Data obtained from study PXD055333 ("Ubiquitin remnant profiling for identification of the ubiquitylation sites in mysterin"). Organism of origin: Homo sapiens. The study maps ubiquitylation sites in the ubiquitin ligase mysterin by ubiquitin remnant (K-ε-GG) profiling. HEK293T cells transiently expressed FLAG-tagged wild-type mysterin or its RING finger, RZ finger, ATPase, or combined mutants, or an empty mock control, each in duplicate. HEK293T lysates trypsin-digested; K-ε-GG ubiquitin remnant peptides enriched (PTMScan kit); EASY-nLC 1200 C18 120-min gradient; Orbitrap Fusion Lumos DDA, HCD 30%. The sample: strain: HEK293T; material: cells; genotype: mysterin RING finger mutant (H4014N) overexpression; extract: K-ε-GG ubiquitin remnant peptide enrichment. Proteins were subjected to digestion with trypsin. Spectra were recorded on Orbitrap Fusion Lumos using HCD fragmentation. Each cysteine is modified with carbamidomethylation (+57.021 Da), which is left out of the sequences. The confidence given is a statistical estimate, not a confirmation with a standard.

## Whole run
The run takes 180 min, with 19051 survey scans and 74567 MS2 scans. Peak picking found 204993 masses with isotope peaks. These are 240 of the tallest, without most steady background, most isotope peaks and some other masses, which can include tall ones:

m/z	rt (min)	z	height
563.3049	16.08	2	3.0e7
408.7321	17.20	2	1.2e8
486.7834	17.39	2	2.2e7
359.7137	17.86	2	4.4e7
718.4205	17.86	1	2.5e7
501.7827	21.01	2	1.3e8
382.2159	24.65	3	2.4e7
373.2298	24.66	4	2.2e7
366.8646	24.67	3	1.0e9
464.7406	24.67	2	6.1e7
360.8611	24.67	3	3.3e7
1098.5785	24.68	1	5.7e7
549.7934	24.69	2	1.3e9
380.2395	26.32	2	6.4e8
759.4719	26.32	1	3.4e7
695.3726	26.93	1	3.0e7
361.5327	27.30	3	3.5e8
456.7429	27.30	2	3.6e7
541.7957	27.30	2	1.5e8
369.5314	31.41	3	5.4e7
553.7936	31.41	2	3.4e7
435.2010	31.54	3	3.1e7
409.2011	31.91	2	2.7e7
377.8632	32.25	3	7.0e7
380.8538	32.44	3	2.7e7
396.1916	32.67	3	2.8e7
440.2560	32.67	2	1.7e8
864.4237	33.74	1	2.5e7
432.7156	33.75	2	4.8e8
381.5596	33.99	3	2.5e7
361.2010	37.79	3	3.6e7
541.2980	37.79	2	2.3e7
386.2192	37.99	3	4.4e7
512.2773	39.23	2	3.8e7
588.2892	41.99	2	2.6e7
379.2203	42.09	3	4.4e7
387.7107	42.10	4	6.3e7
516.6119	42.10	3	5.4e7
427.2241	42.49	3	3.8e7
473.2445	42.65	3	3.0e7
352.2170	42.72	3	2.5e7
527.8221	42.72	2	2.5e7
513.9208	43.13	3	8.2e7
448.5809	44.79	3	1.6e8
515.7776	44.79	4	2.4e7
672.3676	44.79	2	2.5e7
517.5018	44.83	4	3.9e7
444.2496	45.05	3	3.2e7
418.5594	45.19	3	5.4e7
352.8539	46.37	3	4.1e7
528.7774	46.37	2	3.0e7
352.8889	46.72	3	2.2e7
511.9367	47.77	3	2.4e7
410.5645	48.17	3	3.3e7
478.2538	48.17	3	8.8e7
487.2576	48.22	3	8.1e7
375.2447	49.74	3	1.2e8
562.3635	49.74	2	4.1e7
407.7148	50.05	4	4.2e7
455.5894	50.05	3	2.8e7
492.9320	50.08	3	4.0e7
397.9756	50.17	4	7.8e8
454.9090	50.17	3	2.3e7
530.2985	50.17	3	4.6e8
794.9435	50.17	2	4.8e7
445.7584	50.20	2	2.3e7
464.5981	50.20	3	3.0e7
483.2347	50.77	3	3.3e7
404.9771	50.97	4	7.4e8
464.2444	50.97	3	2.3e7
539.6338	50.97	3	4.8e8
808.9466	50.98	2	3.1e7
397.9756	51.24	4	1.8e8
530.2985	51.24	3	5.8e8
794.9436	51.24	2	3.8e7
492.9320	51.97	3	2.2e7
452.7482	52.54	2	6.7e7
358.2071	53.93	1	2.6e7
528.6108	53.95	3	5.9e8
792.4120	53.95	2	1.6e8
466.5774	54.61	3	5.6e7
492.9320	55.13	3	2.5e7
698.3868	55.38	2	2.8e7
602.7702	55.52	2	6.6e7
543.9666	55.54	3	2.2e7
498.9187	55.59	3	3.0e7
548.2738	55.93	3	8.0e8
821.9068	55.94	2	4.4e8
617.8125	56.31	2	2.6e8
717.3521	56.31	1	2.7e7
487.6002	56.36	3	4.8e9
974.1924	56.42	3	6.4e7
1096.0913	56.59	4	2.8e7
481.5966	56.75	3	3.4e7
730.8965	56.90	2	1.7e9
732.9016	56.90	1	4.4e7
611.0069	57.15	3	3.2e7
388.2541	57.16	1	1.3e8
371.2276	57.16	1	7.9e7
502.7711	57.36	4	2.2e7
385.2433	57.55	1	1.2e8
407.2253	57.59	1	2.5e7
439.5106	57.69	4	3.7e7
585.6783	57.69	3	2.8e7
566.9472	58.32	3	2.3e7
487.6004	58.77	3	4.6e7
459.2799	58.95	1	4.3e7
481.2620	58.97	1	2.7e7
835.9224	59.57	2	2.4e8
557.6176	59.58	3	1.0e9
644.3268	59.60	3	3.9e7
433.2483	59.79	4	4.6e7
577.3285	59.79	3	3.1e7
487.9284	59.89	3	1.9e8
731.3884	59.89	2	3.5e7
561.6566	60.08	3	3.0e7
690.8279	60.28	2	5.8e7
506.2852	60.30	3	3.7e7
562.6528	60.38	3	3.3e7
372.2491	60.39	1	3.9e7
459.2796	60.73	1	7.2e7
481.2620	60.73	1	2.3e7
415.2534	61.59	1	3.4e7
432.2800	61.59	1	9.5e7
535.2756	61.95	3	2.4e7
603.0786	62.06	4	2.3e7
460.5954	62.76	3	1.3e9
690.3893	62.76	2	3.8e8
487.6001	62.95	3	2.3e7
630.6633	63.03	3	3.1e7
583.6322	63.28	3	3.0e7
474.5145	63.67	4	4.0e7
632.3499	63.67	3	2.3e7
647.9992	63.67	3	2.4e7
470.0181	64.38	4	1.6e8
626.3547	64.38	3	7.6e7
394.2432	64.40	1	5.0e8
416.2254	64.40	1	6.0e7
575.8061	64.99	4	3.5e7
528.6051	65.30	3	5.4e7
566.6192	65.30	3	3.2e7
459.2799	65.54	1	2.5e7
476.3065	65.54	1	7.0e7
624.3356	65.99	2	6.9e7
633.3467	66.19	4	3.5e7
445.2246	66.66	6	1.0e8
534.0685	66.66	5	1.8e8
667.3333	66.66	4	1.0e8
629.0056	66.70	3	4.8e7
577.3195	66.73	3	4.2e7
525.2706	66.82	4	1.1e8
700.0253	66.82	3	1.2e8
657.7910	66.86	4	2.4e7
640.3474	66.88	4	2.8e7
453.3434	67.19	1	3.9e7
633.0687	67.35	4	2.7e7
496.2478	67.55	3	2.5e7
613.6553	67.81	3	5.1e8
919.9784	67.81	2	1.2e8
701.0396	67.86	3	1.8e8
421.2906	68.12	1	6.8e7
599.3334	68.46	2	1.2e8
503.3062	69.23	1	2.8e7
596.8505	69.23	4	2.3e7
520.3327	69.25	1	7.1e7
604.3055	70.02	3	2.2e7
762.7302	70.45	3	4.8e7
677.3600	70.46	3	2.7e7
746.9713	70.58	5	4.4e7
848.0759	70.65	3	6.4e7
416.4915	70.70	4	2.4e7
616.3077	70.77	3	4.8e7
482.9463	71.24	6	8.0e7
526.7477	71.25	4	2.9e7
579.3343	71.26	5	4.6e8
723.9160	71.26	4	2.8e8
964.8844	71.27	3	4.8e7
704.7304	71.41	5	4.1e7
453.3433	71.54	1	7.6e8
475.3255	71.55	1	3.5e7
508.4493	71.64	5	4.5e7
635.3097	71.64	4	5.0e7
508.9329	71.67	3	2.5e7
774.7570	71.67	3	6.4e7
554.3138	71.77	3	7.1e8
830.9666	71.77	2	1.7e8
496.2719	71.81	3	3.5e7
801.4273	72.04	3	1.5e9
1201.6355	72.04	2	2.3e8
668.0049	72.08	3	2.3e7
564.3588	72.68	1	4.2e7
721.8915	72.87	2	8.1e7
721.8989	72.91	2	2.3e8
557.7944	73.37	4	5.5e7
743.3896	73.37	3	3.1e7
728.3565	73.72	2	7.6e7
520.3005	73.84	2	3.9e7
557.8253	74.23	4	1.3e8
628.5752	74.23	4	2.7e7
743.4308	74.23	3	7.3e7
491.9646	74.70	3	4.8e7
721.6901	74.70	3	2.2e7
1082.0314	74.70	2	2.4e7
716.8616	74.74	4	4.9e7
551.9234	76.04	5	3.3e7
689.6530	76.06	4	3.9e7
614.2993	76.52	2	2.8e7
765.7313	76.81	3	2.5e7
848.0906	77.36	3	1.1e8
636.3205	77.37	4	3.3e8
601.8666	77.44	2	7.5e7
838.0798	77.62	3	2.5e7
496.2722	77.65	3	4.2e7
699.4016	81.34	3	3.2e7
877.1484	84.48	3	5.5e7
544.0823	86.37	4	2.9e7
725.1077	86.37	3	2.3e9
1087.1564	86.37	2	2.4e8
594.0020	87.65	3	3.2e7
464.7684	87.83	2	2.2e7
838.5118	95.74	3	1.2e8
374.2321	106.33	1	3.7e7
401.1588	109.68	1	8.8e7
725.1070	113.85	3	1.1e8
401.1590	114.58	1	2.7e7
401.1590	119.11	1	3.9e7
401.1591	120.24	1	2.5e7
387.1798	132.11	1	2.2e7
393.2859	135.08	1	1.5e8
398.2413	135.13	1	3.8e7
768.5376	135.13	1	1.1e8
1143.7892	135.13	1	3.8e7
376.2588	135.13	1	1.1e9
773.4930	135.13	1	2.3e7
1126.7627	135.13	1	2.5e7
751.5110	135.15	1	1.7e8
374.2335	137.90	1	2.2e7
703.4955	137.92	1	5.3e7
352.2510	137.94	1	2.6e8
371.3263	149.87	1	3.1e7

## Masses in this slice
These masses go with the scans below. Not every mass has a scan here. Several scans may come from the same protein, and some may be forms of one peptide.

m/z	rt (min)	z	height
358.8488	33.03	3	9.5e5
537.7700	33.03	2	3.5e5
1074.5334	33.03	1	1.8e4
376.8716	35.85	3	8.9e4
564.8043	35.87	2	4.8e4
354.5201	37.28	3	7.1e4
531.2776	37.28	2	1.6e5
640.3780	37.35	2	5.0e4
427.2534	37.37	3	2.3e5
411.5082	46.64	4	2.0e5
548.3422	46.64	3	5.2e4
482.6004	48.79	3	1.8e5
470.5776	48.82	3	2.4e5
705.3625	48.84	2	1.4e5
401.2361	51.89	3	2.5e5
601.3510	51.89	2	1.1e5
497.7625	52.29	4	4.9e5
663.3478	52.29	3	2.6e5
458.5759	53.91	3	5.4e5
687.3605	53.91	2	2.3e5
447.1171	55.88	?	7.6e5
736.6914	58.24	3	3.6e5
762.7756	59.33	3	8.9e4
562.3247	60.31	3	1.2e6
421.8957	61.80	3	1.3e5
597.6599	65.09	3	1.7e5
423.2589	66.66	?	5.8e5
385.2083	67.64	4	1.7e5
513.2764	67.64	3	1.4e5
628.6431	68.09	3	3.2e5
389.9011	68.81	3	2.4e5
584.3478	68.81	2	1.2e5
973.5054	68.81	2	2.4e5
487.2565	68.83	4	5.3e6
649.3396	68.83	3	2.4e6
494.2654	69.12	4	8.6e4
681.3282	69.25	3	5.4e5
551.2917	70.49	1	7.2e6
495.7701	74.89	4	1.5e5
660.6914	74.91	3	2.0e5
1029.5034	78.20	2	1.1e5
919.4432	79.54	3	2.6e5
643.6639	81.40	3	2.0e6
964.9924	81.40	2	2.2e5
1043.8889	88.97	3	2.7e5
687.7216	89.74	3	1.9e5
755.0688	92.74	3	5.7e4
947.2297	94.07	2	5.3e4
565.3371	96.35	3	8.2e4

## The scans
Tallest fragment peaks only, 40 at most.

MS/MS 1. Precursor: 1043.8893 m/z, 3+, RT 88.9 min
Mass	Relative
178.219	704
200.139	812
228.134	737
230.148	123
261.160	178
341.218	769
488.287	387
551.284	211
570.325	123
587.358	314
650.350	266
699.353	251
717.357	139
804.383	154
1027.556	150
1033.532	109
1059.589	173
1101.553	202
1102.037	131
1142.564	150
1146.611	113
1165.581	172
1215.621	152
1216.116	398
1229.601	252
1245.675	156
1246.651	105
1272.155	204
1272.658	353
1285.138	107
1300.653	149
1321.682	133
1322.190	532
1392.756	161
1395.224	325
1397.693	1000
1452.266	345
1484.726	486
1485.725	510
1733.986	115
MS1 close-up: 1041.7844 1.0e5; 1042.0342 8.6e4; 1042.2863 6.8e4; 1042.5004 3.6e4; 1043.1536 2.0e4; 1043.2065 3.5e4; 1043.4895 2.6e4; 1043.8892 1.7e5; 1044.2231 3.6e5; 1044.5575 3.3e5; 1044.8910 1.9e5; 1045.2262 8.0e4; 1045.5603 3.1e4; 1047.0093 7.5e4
Assignment: NILFVITK[GG]PDVYKSPASDTYIVFGEAK [weak]; alternatively NILFVITKPDVYK[GG]SPASDTYIVFGEAK [weak]
The peaks do not settle the modification site.
From: Nascent polypeptide-associated complex subunit alpha (NACA, Q13765)
Fragment annotation for the first candidate: {"y5": 551.284, "y6": 650.350, "y9": 1027.556, "y10": 1142.564, "y11": 1229.601, "y12": 1300.653, "y13": 1397.693, "y13^2+": 699.353, "y14": 1484.726, "y21^2+": 1215.621, "y22^2+": 1272.155, "y23^2+": 1321.682, "y24^2+": 1395.224, "b2": 228.134, "b3": 341.218, "b4": 488.287, "b5": 587.358, "b5-17": 570.325, "a2": 200.139, "LF internal": 261.160, "y21^2+ iso1": 1216.116, "y22^2+ iso1": 1272.658, "y14 iso1": 1485.725}

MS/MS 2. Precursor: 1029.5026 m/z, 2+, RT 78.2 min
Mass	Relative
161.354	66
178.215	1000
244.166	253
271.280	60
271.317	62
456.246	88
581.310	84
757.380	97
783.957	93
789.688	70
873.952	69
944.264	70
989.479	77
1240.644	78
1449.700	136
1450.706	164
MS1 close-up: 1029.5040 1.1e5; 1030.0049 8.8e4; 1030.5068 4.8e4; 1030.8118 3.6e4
Assignment: AAYFGVYDTAK[GG]GMLPDPK [weak]
From: ADP/ATP translocase 3 (SLC25A6, P12236) (or a close relative), if the peptide is right
Fragment annotation: {"y2": 244.166, "y4": 456.246, "y7": 757.380, "y12": 1449.700, "y12 iso1": 1450.706}

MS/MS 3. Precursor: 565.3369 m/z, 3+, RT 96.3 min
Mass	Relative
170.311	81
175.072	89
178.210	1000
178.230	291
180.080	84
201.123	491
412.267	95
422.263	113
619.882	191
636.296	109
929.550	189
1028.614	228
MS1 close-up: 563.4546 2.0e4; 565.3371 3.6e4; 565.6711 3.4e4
Assignment: DLGGLPIVAK[GG]ILNTR [weak]
From: Armadillo repeat-containing X-linked protein 3 (ARMCX3, Q9UH62), if the peptide is right
Fragment annotation: {"y7": 929.550, "y8": 1028.614, "y10^2+": 619.882, "a2": 201.123}

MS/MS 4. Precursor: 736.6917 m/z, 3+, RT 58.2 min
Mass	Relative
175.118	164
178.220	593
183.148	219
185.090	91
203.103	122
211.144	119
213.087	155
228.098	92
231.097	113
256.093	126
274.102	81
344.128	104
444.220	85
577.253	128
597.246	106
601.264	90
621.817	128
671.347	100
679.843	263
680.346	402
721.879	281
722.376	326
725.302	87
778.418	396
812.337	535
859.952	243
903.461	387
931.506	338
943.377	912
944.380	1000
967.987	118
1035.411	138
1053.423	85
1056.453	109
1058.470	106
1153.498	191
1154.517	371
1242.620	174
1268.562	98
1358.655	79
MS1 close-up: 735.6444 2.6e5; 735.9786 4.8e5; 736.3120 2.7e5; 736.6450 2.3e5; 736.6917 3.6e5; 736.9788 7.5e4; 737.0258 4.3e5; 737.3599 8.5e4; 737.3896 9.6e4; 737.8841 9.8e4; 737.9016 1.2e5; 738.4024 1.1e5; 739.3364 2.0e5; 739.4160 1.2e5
Assignment: DGTESYLTVSSHPNSLMKK[GG] [weak]; alternatively DGTESYLTVSSHPNSLMK[GG]K [very weak]
The peaks do not settle the modification site.
From: Serine/threonine-protein kinase PLK1 (PLK1, P53350)
Fragment annotation for the first candidate: {"y7": 931.506, "y10": 1242.620, "y10^2+": 621.817, "y11^2+": 671.347, "y12^2+": 721.879, "y13^2+": 778.418, "y14^2+": 859.952, "y15^2+": 903.461, "y16^2+": 967.987, "b3": 274.102, "b3-18": 256.093, "y12^2+ iso1": 722.376}

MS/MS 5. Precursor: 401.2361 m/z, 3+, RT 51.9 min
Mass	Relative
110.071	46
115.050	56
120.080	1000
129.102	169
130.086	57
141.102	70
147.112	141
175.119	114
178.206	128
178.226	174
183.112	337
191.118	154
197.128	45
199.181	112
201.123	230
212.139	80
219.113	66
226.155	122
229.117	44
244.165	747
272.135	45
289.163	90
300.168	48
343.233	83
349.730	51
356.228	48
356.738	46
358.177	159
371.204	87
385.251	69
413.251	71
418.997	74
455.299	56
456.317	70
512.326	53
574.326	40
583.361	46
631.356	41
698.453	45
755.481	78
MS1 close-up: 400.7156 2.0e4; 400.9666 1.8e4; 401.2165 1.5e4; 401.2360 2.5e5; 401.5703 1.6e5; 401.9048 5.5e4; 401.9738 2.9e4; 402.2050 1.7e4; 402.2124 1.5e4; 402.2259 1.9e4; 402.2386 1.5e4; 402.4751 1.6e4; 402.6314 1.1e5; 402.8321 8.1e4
Assignment: EVFAGK[GG]IVPK [very strong]
From: Serine/threonine-protein kinase PLK1 (PLK1, P53350)
Fragment annotation: {"y1": 147.112, "y2": 244.165, "y3": 343.233, "y4": 456.317, "y5": 698.453, "y5^2+": 349.730, "y6": 755.481, "b2": 229.117, "y1-18": 129.102, "y1-17": 130.086, "y2-18": 226.155, "b3-18": 358.177, "a2": 201.123, "FA-28 internal": 191.118, "VP internal": 197.128, "FA internal": 219.113, "GK[GG] internal": 300.168, "K[GG]I internal": 356.228, "AGK[GG] internal": 371.204, "GK[GG]I internal": 413.251, "K[GG]IV internal": 455.299, "Imm-F": 120.080}

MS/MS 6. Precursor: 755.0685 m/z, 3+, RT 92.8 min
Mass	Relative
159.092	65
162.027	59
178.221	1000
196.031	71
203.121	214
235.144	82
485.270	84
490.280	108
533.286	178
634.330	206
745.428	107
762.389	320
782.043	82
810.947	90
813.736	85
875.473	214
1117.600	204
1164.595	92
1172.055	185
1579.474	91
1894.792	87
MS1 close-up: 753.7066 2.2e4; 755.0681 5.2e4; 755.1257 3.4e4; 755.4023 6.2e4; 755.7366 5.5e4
Assignment: VMENGLLFK[GG]ELLQTPNFR [strong]
From: Glycerol-3-phosphate dehydrogenase 1-like protein (GPD1L, Q8N335)
Fragment annotation: {"y4": 533.286, "y5": 634.330, "y6": 762.389, "y7": 875.473, "y9": 1117.600, "a2": 203.121, "K[GG]EL internal": 485.270}

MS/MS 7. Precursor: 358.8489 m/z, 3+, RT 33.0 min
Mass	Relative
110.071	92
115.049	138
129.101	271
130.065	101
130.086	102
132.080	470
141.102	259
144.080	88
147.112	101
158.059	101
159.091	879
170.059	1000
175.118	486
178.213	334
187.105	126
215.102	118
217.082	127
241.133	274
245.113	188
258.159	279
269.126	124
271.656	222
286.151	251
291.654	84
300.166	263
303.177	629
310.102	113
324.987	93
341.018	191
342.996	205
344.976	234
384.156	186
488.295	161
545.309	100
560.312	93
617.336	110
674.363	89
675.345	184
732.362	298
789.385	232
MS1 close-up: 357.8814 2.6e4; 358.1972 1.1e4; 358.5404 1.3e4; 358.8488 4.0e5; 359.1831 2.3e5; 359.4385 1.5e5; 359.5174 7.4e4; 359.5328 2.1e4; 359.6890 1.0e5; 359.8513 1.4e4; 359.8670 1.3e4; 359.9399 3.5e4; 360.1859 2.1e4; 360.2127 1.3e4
Assignment: WVDEK[GG]QR [very strong]
From: E3 ubiquitin-protein ligase MARCHF5 (MARCHF5, Q9NX47)
Fragment annotation: {"y1": 175.118, "y2": 303.177, "y3": 545.309, "y4": 674.363, "y5": 789.385, "b2": 286.151, "a2": 258.159, "Imm-W": 159.091}

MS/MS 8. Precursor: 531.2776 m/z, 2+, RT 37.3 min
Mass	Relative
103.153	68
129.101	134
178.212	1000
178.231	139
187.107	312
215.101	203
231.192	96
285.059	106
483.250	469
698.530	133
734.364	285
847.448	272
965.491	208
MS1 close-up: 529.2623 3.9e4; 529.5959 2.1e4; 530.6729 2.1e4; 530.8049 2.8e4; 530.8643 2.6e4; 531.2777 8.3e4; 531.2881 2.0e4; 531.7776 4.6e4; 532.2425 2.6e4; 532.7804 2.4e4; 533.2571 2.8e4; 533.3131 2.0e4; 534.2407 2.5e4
Assignment: DVLSEK[GG]EK [strong]
From: Regulation of nuclear pre-mRNA domain-containing protein 1B (RPRD1B, Q9NQG5)
Fragment annotation: {"y5": 734.364, "y6": 847.448, "b2": 215.101, "y1-18": 129.101, "a2": 187.107}

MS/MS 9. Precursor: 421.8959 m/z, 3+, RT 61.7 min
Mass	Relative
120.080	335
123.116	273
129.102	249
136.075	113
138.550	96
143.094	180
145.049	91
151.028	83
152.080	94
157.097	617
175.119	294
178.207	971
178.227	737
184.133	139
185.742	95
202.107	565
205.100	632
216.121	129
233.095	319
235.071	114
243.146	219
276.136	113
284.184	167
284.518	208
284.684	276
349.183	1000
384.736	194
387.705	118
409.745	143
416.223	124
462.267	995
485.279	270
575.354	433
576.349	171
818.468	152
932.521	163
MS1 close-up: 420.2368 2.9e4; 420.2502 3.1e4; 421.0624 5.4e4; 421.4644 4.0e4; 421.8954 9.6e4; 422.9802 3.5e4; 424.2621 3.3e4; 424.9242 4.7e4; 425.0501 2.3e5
Assignment: TMVDK[GG]LLSSR [very strong]
From: Serine/threonine-protein kinase PLK1 (PLK1, P53350)
Fragment annotation: {"y1": 175.119, "y3": 349.183, "y4": 462.267, "y5": 575.354, "y7": 932.521, "b2": 233.095, "a2": 205.100, "precursor-17^3+": 416.223}

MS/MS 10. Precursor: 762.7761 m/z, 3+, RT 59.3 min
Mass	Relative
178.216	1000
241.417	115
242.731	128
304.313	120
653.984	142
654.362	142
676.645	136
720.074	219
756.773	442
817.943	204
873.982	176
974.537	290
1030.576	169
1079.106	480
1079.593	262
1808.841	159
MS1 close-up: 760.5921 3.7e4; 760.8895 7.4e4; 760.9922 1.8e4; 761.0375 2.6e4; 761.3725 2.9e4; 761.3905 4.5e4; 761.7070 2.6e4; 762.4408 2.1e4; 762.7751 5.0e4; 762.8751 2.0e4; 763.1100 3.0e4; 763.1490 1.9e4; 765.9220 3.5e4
Assignment: KPLTVLNK[GG]GLENPLPERPR as its M+1 isotope [weak]
From: Serine/threonine-protein kinase PLK1 (PLK1, P53350), if the peptide is right
Fragment annotation: {"y5": 654.362, "y14^2+": 873.982, "y17^2+": 1030.576, "y18^2+": 1079.106, "precursor-17^3+": 756.773}

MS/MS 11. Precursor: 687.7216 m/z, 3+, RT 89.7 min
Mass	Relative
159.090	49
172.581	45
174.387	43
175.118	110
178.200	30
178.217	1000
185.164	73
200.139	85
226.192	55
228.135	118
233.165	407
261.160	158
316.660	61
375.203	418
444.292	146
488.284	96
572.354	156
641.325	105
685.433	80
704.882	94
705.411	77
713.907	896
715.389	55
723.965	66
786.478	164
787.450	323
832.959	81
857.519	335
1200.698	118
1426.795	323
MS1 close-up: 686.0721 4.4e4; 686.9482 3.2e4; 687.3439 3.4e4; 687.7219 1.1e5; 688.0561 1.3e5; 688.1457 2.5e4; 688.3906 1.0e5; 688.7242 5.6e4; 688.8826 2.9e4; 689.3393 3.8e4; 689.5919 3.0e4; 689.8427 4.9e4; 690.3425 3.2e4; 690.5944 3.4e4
Assignment: FINLFPETK[GG]ATIQGVLR [very strong]
From: AP-2 complex subunit alpha-1 (AP2A1, O95782)
Fragment annotation: {"y1": 175.118, "y4": 444.292, "y5": 572.354, "y6": 685.433, "y7": 786.478, "y8": 857.519, "y10": 1200.698, "y12": 1426.795, "y12^2+": 713.907, "y13^2+": 787.450, "b2": 261.160, "b3": 375.203, "b4": 488.284, "b6-17": 715.389, "a2": 233.165, "IN-28 internal": 200.139, "IN internal": 228.135, "PETK[GG]A internal": 641.325}

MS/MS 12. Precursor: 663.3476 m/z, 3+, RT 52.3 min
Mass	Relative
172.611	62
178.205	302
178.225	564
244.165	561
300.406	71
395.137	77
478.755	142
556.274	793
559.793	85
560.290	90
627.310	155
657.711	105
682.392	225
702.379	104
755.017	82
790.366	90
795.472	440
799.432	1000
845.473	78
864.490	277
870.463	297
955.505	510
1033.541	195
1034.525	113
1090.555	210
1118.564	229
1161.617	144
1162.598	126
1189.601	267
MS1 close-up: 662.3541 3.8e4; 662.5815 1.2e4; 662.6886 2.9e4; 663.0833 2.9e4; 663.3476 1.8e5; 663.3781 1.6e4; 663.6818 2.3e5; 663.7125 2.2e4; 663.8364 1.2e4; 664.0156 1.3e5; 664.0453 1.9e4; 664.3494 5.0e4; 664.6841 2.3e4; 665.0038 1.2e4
Assignment: VSRPLELCYAPTK[GG]DPK [strong]
From: E3 ubiquitin-protein ligase RING1 (RING1, Q06587)
Fragment annotation: {"y2": 244.165, "y5": 702.379, "y6": 799.432, "y7": 870.463, "y8": 1033.541, "b6": 682.392, "b7": 795.472, "b8": 955.505, "b9": 1118.564, "b9^2+": 559.793, "b10": 1189.601, "a10": 1161.617, "CYA internal": 395.137, "PTK[GG]D internal": 556.274, "b9^2+ iso1": 560.290}

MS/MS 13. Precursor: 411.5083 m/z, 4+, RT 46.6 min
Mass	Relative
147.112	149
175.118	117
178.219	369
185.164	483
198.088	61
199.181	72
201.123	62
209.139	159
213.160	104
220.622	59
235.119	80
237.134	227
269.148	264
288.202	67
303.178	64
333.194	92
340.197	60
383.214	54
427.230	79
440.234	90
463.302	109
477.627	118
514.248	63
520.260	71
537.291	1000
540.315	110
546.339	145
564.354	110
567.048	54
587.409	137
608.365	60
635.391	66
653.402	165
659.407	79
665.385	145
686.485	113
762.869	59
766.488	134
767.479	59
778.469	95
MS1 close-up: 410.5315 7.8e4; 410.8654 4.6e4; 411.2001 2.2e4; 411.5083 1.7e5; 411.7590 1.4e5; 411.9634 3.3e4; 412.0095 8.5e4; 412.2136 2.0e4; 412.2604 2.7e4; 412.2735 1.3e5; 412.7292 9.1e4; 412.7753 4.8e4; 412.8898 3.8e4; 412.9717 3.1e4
Assignment: IVPK[GG]SLLLKPHQR [very strong]
From: Serine/threonine-protein kinase PLK1 (PLK1, P53350)
Fragment annotation: {"y1": 175.118, "y2": 303.178, "y3": 440.234, "y3^2+": 220.622, "y4": 537.291, "y4^2+": 269.148, "y5": 665.385, "y5^2+": 333.194, "y6": 778.469, "y9^2+": 546.339, "y11^3+": 477.627, "b2": 213.160, "y4-17": 520.260, "a2": 185.164, "SL internal": 201.123, "PH internal": 235.119, "PK[GG] internal": 340.197, "PK[GG]S internal": 427.230, "PK[GG]SL internal": 540.315, "PK[GG]SLL internal": 653.402, "PK[GG]SLLL internal": 766.488}

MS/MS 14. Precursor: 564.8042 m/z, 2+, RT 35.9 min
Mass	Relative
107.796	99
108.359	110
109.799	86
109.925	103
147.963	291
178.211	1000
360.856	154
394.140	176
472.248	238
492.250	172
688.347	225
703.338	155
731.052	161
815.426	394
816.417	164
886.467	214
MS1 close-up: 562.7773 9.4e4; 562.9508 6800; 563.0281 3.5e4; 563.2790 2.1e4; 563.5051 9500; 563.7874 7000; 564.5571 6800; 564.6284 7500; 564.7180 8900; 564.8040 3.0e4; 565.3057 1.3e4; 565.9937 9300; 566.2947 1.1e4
Assignment: K[GG]ALTEPEAR [strong]
From: Serine/threonine-protein kinase PLK1 (PLK1, P53350)
Fragment annotation: {"y4": 472.248, "y7": 815.426, "y8": 886.467}

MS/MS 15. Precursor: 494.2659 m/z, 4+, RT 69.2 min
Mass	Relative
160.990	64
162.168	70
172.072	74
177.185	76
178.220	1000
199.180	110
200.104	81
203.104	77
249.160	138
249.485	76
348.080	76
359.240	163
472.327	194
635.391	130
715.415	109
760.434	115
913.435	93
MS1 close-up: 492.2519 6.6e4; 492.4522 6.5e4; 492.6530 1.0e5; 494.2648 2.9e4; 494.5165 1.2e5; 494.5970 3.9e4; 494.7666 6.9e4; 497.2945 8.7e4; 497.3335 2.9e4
Assignment: TTGNATVDHLSK[GG]YLALR [strong]
From: E3 ubiquitin-protein ligase RING1 (RING1, Q06587)
Fragment annotation: {"y3": 359.240, "y4": 472.327, "y5": 635.391, "b2": 203.104}

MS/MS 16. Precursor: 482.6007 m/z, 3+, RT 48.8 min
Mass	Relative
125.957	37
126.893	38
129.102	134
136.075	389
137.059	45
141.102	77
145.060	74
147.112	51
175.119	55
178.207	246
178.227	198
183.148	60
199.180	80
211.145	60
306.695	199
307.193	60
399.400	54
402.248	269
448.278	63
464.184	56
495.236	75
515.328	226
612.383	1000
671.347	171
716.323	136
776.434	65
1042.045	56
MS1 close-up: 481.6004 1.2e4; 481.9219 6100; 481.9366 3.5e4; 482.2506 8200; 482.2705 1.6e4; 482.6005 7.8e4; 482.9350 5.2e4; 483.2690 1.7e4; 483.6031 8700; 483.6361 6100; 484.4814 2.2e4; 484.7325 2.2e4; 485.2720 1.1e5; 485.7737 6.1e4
Assignment: SGQGK[GG]VYPLINR [very strong]
From: Mitogen-activated protein kinase kinase kinase kinase 4 (MAP4K4, O95819)
Fragment annotation: {"y1": 175.119, "y3": 402.248, "y4": 515.328, "y5": 612.383, "y5^2+": 306.695, "b2": 145.060, "b6": 671.347, "PL-28 internal": 183.148, "PL internal": 211.145, "Imm-Y": 136.075}

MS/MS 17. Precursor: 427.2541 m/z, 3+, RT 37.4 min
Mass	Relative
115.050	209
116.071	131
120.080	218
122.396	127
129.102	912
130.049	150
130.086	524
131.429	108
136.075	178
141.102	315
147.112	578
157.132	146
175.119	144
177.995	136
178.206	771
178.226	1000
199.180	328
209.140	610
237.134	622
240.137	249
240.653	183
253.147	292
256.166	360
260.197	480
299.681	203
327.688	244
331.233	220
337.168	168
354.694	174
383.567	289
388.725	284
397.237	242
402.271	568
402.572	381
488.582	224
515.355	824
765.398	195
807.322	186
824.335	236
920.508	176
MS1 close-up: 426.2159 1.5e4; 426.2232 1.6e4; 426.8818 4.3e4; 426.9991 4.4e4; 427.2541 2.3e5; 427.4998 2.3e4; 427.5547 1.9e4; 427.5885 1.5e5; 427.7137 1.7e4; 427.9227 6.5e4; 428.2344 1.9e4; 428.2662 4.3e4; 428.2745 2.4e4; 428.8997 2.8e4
Assignment: HVK[GG]TGQLAAIK [very strong]
From: Mitogen-activated protein kinase kinase kinase kinase 4 (MAP4K4, O95819) (or a close relative)
Fragment annotation: {"y1": 147.112, "y2": 260.197, "y3": 331.233, "y4": 402.271, "y5": 515.355, "b2": 237.134, "b3^2+": 240.137, "b6": 765.398, "y1-18": 129.102, "y1-17": 130.086, "a2": 209.140, "LAA internal": 256.166}

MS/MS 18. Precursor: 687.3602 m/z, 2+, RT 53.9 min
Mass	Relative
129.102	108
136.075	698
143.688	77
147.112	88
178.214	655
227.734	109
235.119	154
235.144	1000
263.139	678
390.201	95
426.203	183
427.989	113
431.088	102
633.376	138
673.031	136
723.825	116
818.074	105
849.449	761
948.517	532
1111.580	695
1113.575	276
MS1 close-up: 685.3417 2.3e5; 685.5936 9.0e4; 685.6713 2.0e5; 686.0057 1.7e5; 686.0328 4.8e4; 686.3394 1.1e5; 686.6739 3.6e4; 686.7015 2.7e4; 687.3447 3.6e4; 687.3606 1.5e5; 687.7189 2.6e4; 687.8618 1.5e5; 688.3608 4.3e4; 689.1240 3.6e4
Assignment: VYYVSEK[GG]IMK [very strong]
From: 60S ribosome subunit biogenesis protein NIP7 homolog (NIP7, Q9Y221)
Fragment annotation: {"y1": 147.112, "y4": 633.376, "y6": 849.449, "y7": 948.517, "y8": 1111.580, "b2": 263.139, "b3": 426.203, "y1-18": 129.102, "a2": 235.144, "Imm-Y": 136.075}

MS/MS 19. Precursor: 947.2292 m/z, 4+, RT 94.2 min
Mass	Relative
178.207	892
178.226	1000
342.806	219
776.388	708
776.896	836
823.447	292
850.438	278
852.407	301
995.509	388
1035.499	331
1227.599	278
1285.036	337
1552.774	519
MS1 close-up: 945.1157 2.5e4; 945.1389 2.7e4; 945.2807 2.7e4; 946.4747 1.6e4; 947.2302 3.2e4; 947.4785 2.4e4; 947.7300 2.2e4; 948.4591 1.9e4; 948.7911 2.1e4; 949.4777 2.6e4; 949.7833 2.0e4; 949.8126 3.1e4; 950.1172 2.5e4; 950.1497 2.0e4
Assignment: NIVHCDLKPENVLLASADPFPQVK[GG]LCDFGFAR as its M+1 isotope [weak]
From: Serine/threonine-protein kinase D2 (PRKD2, Q9BZL6) (or a close relative), if the peptide is right
Fragment annotation: {"y9": 1227.599, "y12^2+": 776.388, "b7": 852.407, "b14^2+": 823.447, "b18^2+": 995.509, "b15-17^2+": 850.438, "y12^2+ iso1": 776.896}

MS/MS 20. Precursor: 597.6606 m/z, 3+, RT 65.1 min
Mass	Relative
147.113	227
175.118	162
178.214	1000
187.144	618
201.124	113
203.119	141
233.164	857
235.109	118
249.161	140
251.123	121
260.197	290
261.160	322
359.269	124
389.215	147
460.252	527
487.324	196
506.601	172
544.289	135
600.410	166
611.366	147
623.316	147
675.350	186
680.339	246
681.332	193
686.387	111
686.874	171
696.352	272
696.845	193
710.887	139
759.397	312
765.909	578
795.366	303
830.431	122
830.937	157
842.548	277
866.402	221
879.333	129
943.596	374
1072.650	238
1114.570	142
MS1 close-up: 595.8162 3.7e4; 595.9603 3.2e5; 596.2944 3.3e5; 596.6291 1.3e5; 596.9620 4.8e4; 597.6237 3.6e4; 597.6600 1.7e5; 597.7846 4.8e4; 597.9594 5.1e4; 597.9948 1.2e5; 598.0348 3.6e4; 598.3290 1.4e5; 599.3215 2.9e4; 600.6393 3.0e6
Assignment: LFSAGNEETK[GG]LQVLK [very strong]
From: Armadillo repeat-containing X-linked protein 3 (ARMCX3, Q9UH62)
Fragment annotation: {"y1": 147.113, "y2": 260.197, "y3": 359.269, "y4": 487.324, "y5": 600.410, "y6": 842.548, "y7": 943.596, "y8": 1072.650, "y11^2+": 686.874, "y13^2+": 765.909, "b2": 261.160, "y14-18^2+": 830.431, "y14-17^2+": 830.937, "a2": 233.164, "FS internal": 235.109}

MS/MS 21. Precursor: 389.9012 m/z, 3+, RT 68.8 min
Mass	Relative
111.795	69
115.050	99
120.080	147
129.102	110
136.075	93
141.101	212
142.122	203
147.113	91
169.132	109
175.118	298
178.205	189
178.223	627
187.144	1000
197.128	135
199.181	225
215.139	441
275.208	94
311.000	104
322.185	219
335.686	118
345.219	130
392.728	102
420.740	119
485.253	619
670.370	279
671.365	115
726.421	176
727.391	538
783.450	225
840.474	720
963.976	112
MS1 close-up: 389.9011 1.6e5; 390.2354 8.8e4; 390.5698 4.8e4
Assignment: ITLLK[GG]YFR [very strong]
From: Serine/threonine-protein kinase PLK1 (PLK1, P53350)
Fragment annotation: {"y1": 175.118, "y2": 322.185, "y3": 485.253, "y4": 727.391, "y5": 840.474, "y5^2+": 420.740, "b2": 215.139, "b2-18": 197.128, "a2": 187.144, "Imm-F": 120.080, "Imm-Y": 136.075}

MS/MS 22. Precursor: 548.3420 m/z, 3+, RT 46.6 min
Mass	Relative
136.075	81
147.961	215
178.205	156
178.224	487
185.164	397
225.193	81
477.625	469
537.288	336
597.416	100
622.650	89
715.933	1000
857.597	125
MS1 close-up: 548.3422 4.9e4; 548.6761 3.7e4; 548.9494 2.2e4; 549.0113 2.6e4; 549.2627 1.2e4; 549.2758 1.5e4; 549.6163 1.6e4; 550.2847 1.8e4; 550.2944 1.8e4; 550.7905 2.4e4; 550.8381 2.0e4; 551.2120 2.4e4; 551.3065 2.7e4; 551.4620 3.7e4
Assignment: IVPK[GG]SLLLKPHQR [weak]; alternatively IVPKSLLLK[GG]PHQR [very weak]
The peaks do not settle the modification site.
From: Serine/threonine-protein kinase PLK1 (PLK1, P53350), if the peptide is right
Fragment annotation for the first candidate: {"y4": 537.288, "y11^2+": 715.933, "y11^3+": 477.625, "a2": 185.164}

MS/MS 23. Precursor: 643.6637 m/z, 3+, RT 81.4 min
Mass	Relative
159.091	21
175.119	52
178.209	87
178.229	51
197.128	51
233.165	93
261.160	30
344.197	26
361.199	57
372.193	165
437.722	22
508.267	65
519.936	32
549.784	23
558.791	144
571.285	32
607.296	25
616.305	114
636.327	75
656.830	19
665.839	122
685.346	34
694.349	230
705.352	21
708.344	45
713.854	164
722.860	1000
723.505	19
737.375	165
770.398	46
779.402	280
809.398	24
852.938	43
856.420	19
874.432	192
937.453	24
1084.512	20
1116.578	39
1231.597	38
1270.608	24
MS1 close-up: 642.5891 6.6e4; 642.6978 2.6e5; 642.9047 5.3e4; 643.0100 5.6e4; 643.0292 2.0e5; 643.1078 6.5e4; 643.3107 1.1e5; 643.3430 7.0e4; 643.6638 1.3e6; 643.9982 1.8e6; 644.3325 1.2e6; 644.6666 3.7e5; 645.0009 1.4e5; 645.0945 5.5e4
Assignment: [Gln->pyro-Glu]-QIFLGGVDK[GG]HTQFWR [very strong]
From: ADP/ATP translocase 3 (SLC25A6, P12236)
Fragment annotation: {"y1": 175.119, "y2": 361.199, "y3": 508.267, "y4": 636.327, "y5": 737.375, "y6": 874.432, "y6^2+": 437.722, "y7": 1116.578, "y7^2+": 558.791, "y8": 1231.597, "y8^2+": 616.305, "y9^2+": 665.839, "y10^2+": 694.349, "y11^2+": 722.860, "y12^2+": 779.402, "y12^3+": 519.936, "y13^2+": 852.938, "b3": 372.193, "y6-18": 856.420, "y7-18^2+": 549.784, "y8-18^2+": 607.296, "y9-18^2+": 656.830, "y10-18^2+": 685.346, "y11-18^2+": 713.854, "y12-18^2+": 770.398, "a2": 197.128, "a3": 344.197, "IF-28 internal": 233.165, "IF internal": 261.160, "Imm-W": 159.091}

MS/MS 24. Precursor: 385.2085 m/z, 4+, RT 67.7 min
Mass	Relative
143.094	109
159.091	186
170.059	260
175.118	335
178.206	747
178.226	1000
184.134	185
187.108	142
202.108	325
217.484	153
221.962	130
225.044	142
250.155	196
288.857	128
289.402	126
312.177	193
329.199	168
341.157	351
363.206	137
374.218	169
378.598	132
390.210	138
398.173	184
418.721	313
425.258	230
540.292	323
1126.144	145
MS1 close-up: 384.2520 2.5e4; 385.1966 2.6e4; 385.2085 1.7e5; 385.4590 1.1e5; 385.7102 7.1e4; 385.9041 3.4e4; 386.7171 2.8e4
Assignment: WLDVIEK[GG]DLHR [strong]
From: TBC1 domain family member 10B (TBC1D10B, Q4KMP7)
Fragment annotation: {"y1": 175.118, "y2": 312.177, "y3": 425.258, "y4": 540.292, "Imm-W": 159.091}

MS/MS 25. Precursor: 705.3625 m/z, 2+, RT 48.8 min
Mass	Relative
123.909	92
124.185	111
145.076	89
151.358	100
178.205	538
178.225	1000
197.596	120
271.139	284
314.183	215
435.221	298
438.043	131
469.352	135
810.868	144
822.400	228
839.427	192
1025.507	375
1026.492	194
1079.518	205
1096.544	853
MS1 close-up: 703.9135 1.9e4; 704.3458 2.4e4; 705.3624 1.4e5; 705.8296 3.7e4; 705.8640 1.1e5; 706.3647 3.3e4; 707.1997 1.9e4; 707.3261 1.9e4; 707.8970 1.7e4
Assignment: AK[GG]AWQYLSNSK [strong]
From: TBC1 domain family member 10B (TBC1D10B, Q4KMP7)
Fragment annotation: {"y4": 435.221, "y7": 839.427, "y8": 1025.507, "y9": 1096.544, "b2": 314.183, "y7-17": 822.400, "y9-17": 1079.518}

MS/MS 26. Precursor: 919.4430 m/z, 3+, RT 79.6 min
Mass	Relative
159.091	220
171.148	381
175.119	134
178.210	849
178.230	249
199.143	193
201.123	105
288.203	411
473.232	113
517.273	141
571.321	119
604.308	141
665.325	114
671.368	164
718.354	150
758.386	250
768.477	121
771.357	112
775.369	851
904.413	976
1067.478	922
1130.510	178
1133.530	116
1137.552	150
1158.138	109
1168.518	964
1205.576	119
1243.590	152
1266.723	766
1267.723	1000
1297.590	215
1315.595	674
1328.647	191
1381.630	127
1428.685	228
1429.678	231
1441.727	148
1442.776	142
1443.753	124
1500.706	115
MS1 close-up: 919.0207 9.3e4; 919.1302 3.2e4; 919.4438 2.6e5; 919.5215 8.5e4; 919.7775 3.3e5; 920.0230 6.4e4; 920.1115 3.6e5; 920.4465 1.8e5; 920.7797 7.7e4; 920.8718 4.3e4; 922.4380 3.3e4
Assignment: VVTEK[GG]SPTDWALFTYEGNSNDIR [very strong]
From: Drebrin-like protein (DBNL, Q9UJU6)
Fragment annotation: {"y1": 175.119, "y2": 288.203, "y4": 517.273, "y5": 604.308, "y6": 718.354, "y7": 775.369, "y8": 904.413, "y9": 1067.478, "y10": 1168.518, "y11": 1315.595, "y12": 1428.685, "b2": 199.143, "b5": 671.368, "b11": 1328.647, "b12": 1441.727, "y11-18": 1297.590, "a2": 171.148, "VT internal": 201.123, "TEK[GG] internal": 473.232, "Imm-W": 159.091, "y12 iso1": 1429.678}

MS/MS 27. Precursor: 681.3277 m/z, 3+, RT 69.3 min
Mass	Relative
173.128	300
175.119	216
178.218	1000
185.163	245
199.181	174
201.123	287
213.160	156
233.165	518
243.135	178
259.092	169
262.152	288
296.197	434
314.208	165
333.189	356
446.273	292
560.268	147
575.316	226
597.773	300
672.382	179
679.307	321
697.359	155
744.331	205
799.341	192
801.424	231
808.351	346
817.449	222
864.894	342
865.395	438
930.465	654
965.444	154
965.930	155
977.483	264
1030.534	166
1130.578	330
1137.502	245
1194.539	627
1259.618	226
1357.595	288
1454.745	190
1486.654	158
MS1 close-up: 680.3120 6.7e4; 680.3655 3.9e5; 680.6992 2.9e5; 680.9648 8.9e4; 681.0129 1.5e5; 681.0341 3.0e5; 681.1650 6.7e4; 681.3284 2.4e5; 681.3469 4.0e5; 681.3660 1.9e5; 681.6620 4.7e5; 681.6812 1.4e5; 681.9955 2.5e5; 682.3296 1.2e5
Assignment: LSLLEEYGCCK[GG]ELASR [very strong]
From: Serine/threonine-protein kinase PLK1 (PLK1, P53350)
Fragment annotation: {"y1": 175.119, "y2": 262.152, "y3": 333.189, "y4": 446.273, "y5": 575.316, "y6": 817.449, "y7": 977.483, "y8": 1137.502, "y9": 1194.539, "y9^2+": 597.773, "y10": 1357.595, "y10^2+": 679.307, "y11": 1486.654, "y12^2+": 808.351, "y13^2+": 864.894, "b2": 201.123, "b3": 314.208, "y12-18^2+": 799.341, "b3-18": 296.197, "a2": 173.128, "LE internal": 243.135, "EE internal": 259.092, "y13^2+ iso1": 865.395}

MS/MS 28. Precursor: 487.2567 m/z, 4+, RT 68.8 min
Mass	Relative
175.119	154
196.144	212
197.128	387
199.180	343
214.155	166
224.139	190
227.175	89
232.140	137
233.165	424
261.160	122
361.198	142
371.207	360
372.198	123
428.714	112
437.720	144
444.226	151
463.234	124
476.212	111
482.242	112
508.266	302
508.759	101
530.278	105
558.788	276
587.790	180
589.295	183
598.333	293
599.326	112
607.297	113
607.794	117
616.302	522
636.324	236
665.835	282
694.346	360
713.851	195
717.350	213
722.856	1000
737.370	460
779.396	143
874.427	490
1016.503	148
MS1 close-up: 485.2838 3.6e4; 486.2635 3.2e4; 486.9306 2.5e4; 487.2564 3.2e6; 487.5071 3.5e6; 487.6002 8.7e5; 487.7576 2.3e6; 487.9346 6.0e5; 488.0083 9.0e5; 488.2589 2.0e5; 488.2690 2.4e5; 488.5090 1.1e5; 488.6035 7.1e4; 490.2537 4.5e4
Compared with scan 23, this peptide measures about 17.03 Da heavier. The peaks in common include that scan's y6, y6^2+, y7^2+, y8^2+, y9^2+, y10^2+, y11^2+ and y12^2+.
Assignment: QIFLGGVDK[GG]HTQFWR [very strong]
From: ADP/ATP translocase 3 (SLC25A6, P12236)
Fragment annotation: {"y1": 175.119, "y2": 361.198, "y3": 508.266, "y4": 636.324, "y5": 737.370, "y6": 874.427, "y6^2+": 437.720, "y7^2+": 558.788, "y8^2+": 616.302, "y9^2+": 665.835, "y9^3+": 444.226, "y10^2+": 694.346, "y10^3+": 463.234, "y11^2+": 722.856, "y11^3+": 482.242, "y12^2+": 779.396, "y6-18^2+": 428.714, "y8-18^2+": 607.297, "y8-17^2+": 607.794, "y11-18^2+": 713.851, "b2-18": 224.139, "b3-18": 371.207, "b6-18": 598.333, "a2": 214.155, "IF-28 internal": 233.165, "IF internal": 261.160}

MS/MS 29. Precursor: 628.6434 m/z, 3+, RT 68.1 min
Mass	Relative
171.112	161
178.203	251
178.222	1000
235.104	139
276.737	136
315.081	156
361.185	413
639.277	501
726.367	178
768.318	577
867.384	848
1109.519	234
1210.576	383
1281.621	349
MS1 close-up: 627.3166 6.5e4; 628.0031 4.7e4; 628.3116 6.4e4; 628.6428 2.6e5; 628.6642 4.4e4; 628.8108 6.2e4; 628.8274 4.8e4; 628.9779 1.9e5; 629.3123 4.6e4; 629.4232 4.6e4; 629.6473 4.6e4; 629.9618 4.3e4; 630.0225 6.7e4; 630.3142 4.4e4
Assignment: IGDFGLATK[GG]VEYDGER [very strong]
From: Serine/threonine-protein kinase PLK1 (PLK1, P53350)
Fragment annotation: {"y3": 361.185, "y5": 639.277, "y6": 768.318, "y7": 867.384, "y8": 1109.519, "y9": 1210.576, "y10": 1281.621, "y12^2+": 726.367, "b2": 171.112}

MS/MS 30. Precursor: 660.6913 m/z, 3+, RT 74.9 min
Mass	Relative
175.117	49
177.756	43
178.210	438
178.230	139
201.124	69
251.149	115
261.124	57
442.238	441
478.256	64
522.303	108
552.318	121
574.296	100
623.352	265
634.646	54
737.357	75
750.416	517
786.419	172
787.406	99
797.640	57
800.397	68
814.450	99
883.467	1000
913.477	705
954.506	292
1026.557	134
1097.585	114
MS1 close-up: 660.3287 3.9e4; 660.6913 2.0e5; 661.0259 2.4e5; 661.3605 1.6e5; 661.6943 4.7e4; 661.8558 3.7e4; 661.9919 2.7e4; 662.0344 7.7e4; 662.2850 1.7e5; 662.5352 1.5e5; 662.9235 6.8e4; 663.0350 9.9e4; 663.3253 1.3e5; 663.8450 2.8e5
Assignment: LHVTALDYLAPYAK[GG]YK [strong]
From: 60S ribosome subunit biogenesis protein NIP7 homolog (NIP7, Q9Y221)
Fragment annotation: {"y3": 552.318, "y4": 623.352, "y5": 786.419, "y6": 883.467, "y6^2+": 442.238, "y7": 954.506, "b2": 251.149, "b5": 522.303, "b7": 750.416, "b8": 913.477, "b9": 1026.557, "VT internal": 201.124, "PY internal": 261.124, "PYAK[GG] internal": 574.296, "PYAK[GG]Y internal": 737.357}

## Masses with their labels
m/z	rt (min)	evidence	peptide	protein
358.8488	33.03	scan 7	WVDEK[GG]QR	MARCHF5
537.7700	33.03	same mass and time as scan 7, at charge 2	WVDEK[GG]QR	MARCHF5
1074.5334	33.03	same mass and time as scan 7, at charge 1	WVDEK[GG]QR	MARCHF5
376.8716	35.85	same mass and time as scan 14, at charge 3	K[GG]ALTEPEAR	PLK1
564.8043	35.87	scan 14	K[GG]ALTEPEAR	PLK1
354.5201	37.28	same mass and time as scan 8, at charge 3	DVLSEK[GG]EK	RPRD1B
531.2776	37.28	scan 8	DVLSEK[GG]EK	RPRD1B
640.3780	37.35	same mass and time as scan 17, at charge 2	HVK[GG]TGQLAAIK	MAP4K4 (or a close relative)
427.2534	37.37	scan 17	HVK[GG]TGQLAAIK	MAP4K4 (or a close relative)
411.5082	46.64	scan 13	IVPK[GG]SLLLKPHQR	PLK1
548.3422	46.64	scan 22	IVPK[GG]SLLLKPHQR (only a guess)	PLK1, if the peptide is right
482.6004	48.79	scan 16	SGQGK[GG]VYPLINR	MAP4K4
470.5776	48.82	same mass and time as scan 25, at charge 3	AK[GG]AWQYLSNSK	TBC1D10B
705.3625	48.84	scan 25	AK[GG]AWQYLSNSK	TBC1D10B
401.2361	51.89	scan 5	EVFAGK[GG]IVPK	PLK1
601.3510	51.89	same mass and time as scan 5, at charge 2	EVFAGK[GG]IVPK	PLK1
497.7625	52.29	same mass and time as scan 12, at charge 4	VSRPLELCYAPTK[GG]DPK	RING1
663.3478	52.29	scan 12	VSRPLELCYAPTK[GG]DPK	RING1
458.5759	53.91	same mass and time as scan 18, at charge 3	VYYVSEK[GG]IMK	NIP7
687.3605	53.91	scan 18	VYYVSEK[GG]IMK	NIP7
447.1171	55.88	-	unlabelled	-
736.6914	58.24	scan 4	DGTESYLTVSSHPNSLMKK[GG] (site uncertain)	PLK1
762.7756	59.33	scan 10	KPLTVLNK[GG]GLENPLPERPR as its M+1 isotope (uncertain)	PLK1, if the peptide is right
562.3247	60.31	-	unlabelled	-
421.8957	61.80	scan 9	TMVDK[GG]LLSSR	PLK1
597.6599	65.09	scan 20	LFSAGNEETK[GG]LQVLK	ARMCX3
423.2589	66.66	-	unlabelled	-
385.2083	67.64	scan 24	WLDVIEK[GG]DLHR	TBC1D10B
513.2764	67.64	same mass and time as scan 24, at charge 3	WLDVIEK[GG]DLHR	TBC1D10B
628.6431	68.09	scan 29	IGDFGLATK[GG]VEYDGER	PLK1
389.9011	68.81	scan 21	ITLLK[GG]YFR	PLK1
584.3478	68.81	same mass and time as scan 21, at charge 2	ITLLK[GG]YFR	PLK1
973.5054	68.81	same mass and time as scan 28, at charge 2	QIFLGGVDK[GG]HTQFWR	SLC25A6
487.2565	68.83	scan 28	QIFLGGVDK[GG]HTQFWR	SLC25A6
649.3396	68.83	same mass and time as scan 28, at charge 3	QIFLGGVDK[GG]HTQFWR	SLC25A6
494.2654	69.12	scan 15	TTGNATVDHLSK[GG]YLALR	RING1
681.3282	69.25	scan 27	LSLLEEYGCCK[GG]ELASR	PLK1
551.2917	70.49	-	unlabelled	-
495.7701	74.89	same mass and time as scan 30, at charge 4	LHVTALDYLAPYAK[GG]YK	NIP7
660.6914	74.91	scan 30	LHVTALDYLAPYAK[GG]YK	NIP7
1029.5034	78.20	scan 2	AAYFGVYDTAK[GG]GMLPDPK (uncertain)	SLC25A6 (or a close relative), if the peptide is right
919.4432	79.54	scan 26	VVTEK[GG]SPTDWALFTYEGNSNDIR	DBNL
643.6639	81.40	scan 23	[Gln->pyro-Glu]-QIFLGGVDK[GG]HTQFWR	SLC25A6
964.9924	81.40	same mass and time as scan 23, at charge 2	[Gln->pyro-Glu]-QIFLGGVDK[GG]HTQFWR	SLC25A6
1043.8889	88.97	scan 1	NILFVITK[GG]PDVYKSPASDTYIVFGEAK (site uncertain)	NACA
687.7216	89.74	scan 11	FINLFPETK[GG]ATIQGVLR	AP2A1
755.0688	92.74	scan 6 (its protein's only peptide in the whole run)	VMENGLLFK[GG]ELLQTPNFR	GPD1L (rests on one peptide)
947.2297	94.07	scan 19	NIVHCDLKPENVLLASADPFPQVK[GG]LCDFGFAR as its M+1 isotope (uncertain)	PRKD2 (or a close relative), if the peptide is right
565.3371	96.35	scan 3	DLGGLPIVAK[GG]ILNTR (uncertain)	ARMCX3, if the peptide is right

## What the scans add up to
- Scans 4, 5, 9, 13, 14, 21, 27 and 29: 8 peptides of Serine/threonine-protein kinase PLK1 (PLK1, P53350). These scans cover residues 77-95, 146-154, 192-207, 457-483, 564-579 and 585-594 of its 603 residues. Scans 10 and 22 may belong here too.
- Scans 12 and 15: 2 peptides of E3 ubiquitin-protein ligase RING1 (RING1, Q06587). These scans cover residues 286-302 and 391-406 of its 406 residues.
- Scans 16 and 17: 2 peptides of Mitogen-activated protein kinase kinase kinase kinase 4 (MAP4K4, O95819). These scans cover residues 44-54 and 953-964 of its 1239 residues. 1 of the peptides could also come from a close relative.
- Scans 18 and 30: 2 peptides of 60S ribosome subunit biogenesis protein NIP7 homolog (NIP7, Q9Y221). These scans cover residues 44-53 and 81-96 of its 180 residues.
- Scans 24 and 25: 2 peptides of TBC1 domain family member 10B (TBC1D10B, Q4KMP7). These scans cover residues 367-377 and 399-409 of its 808 residues.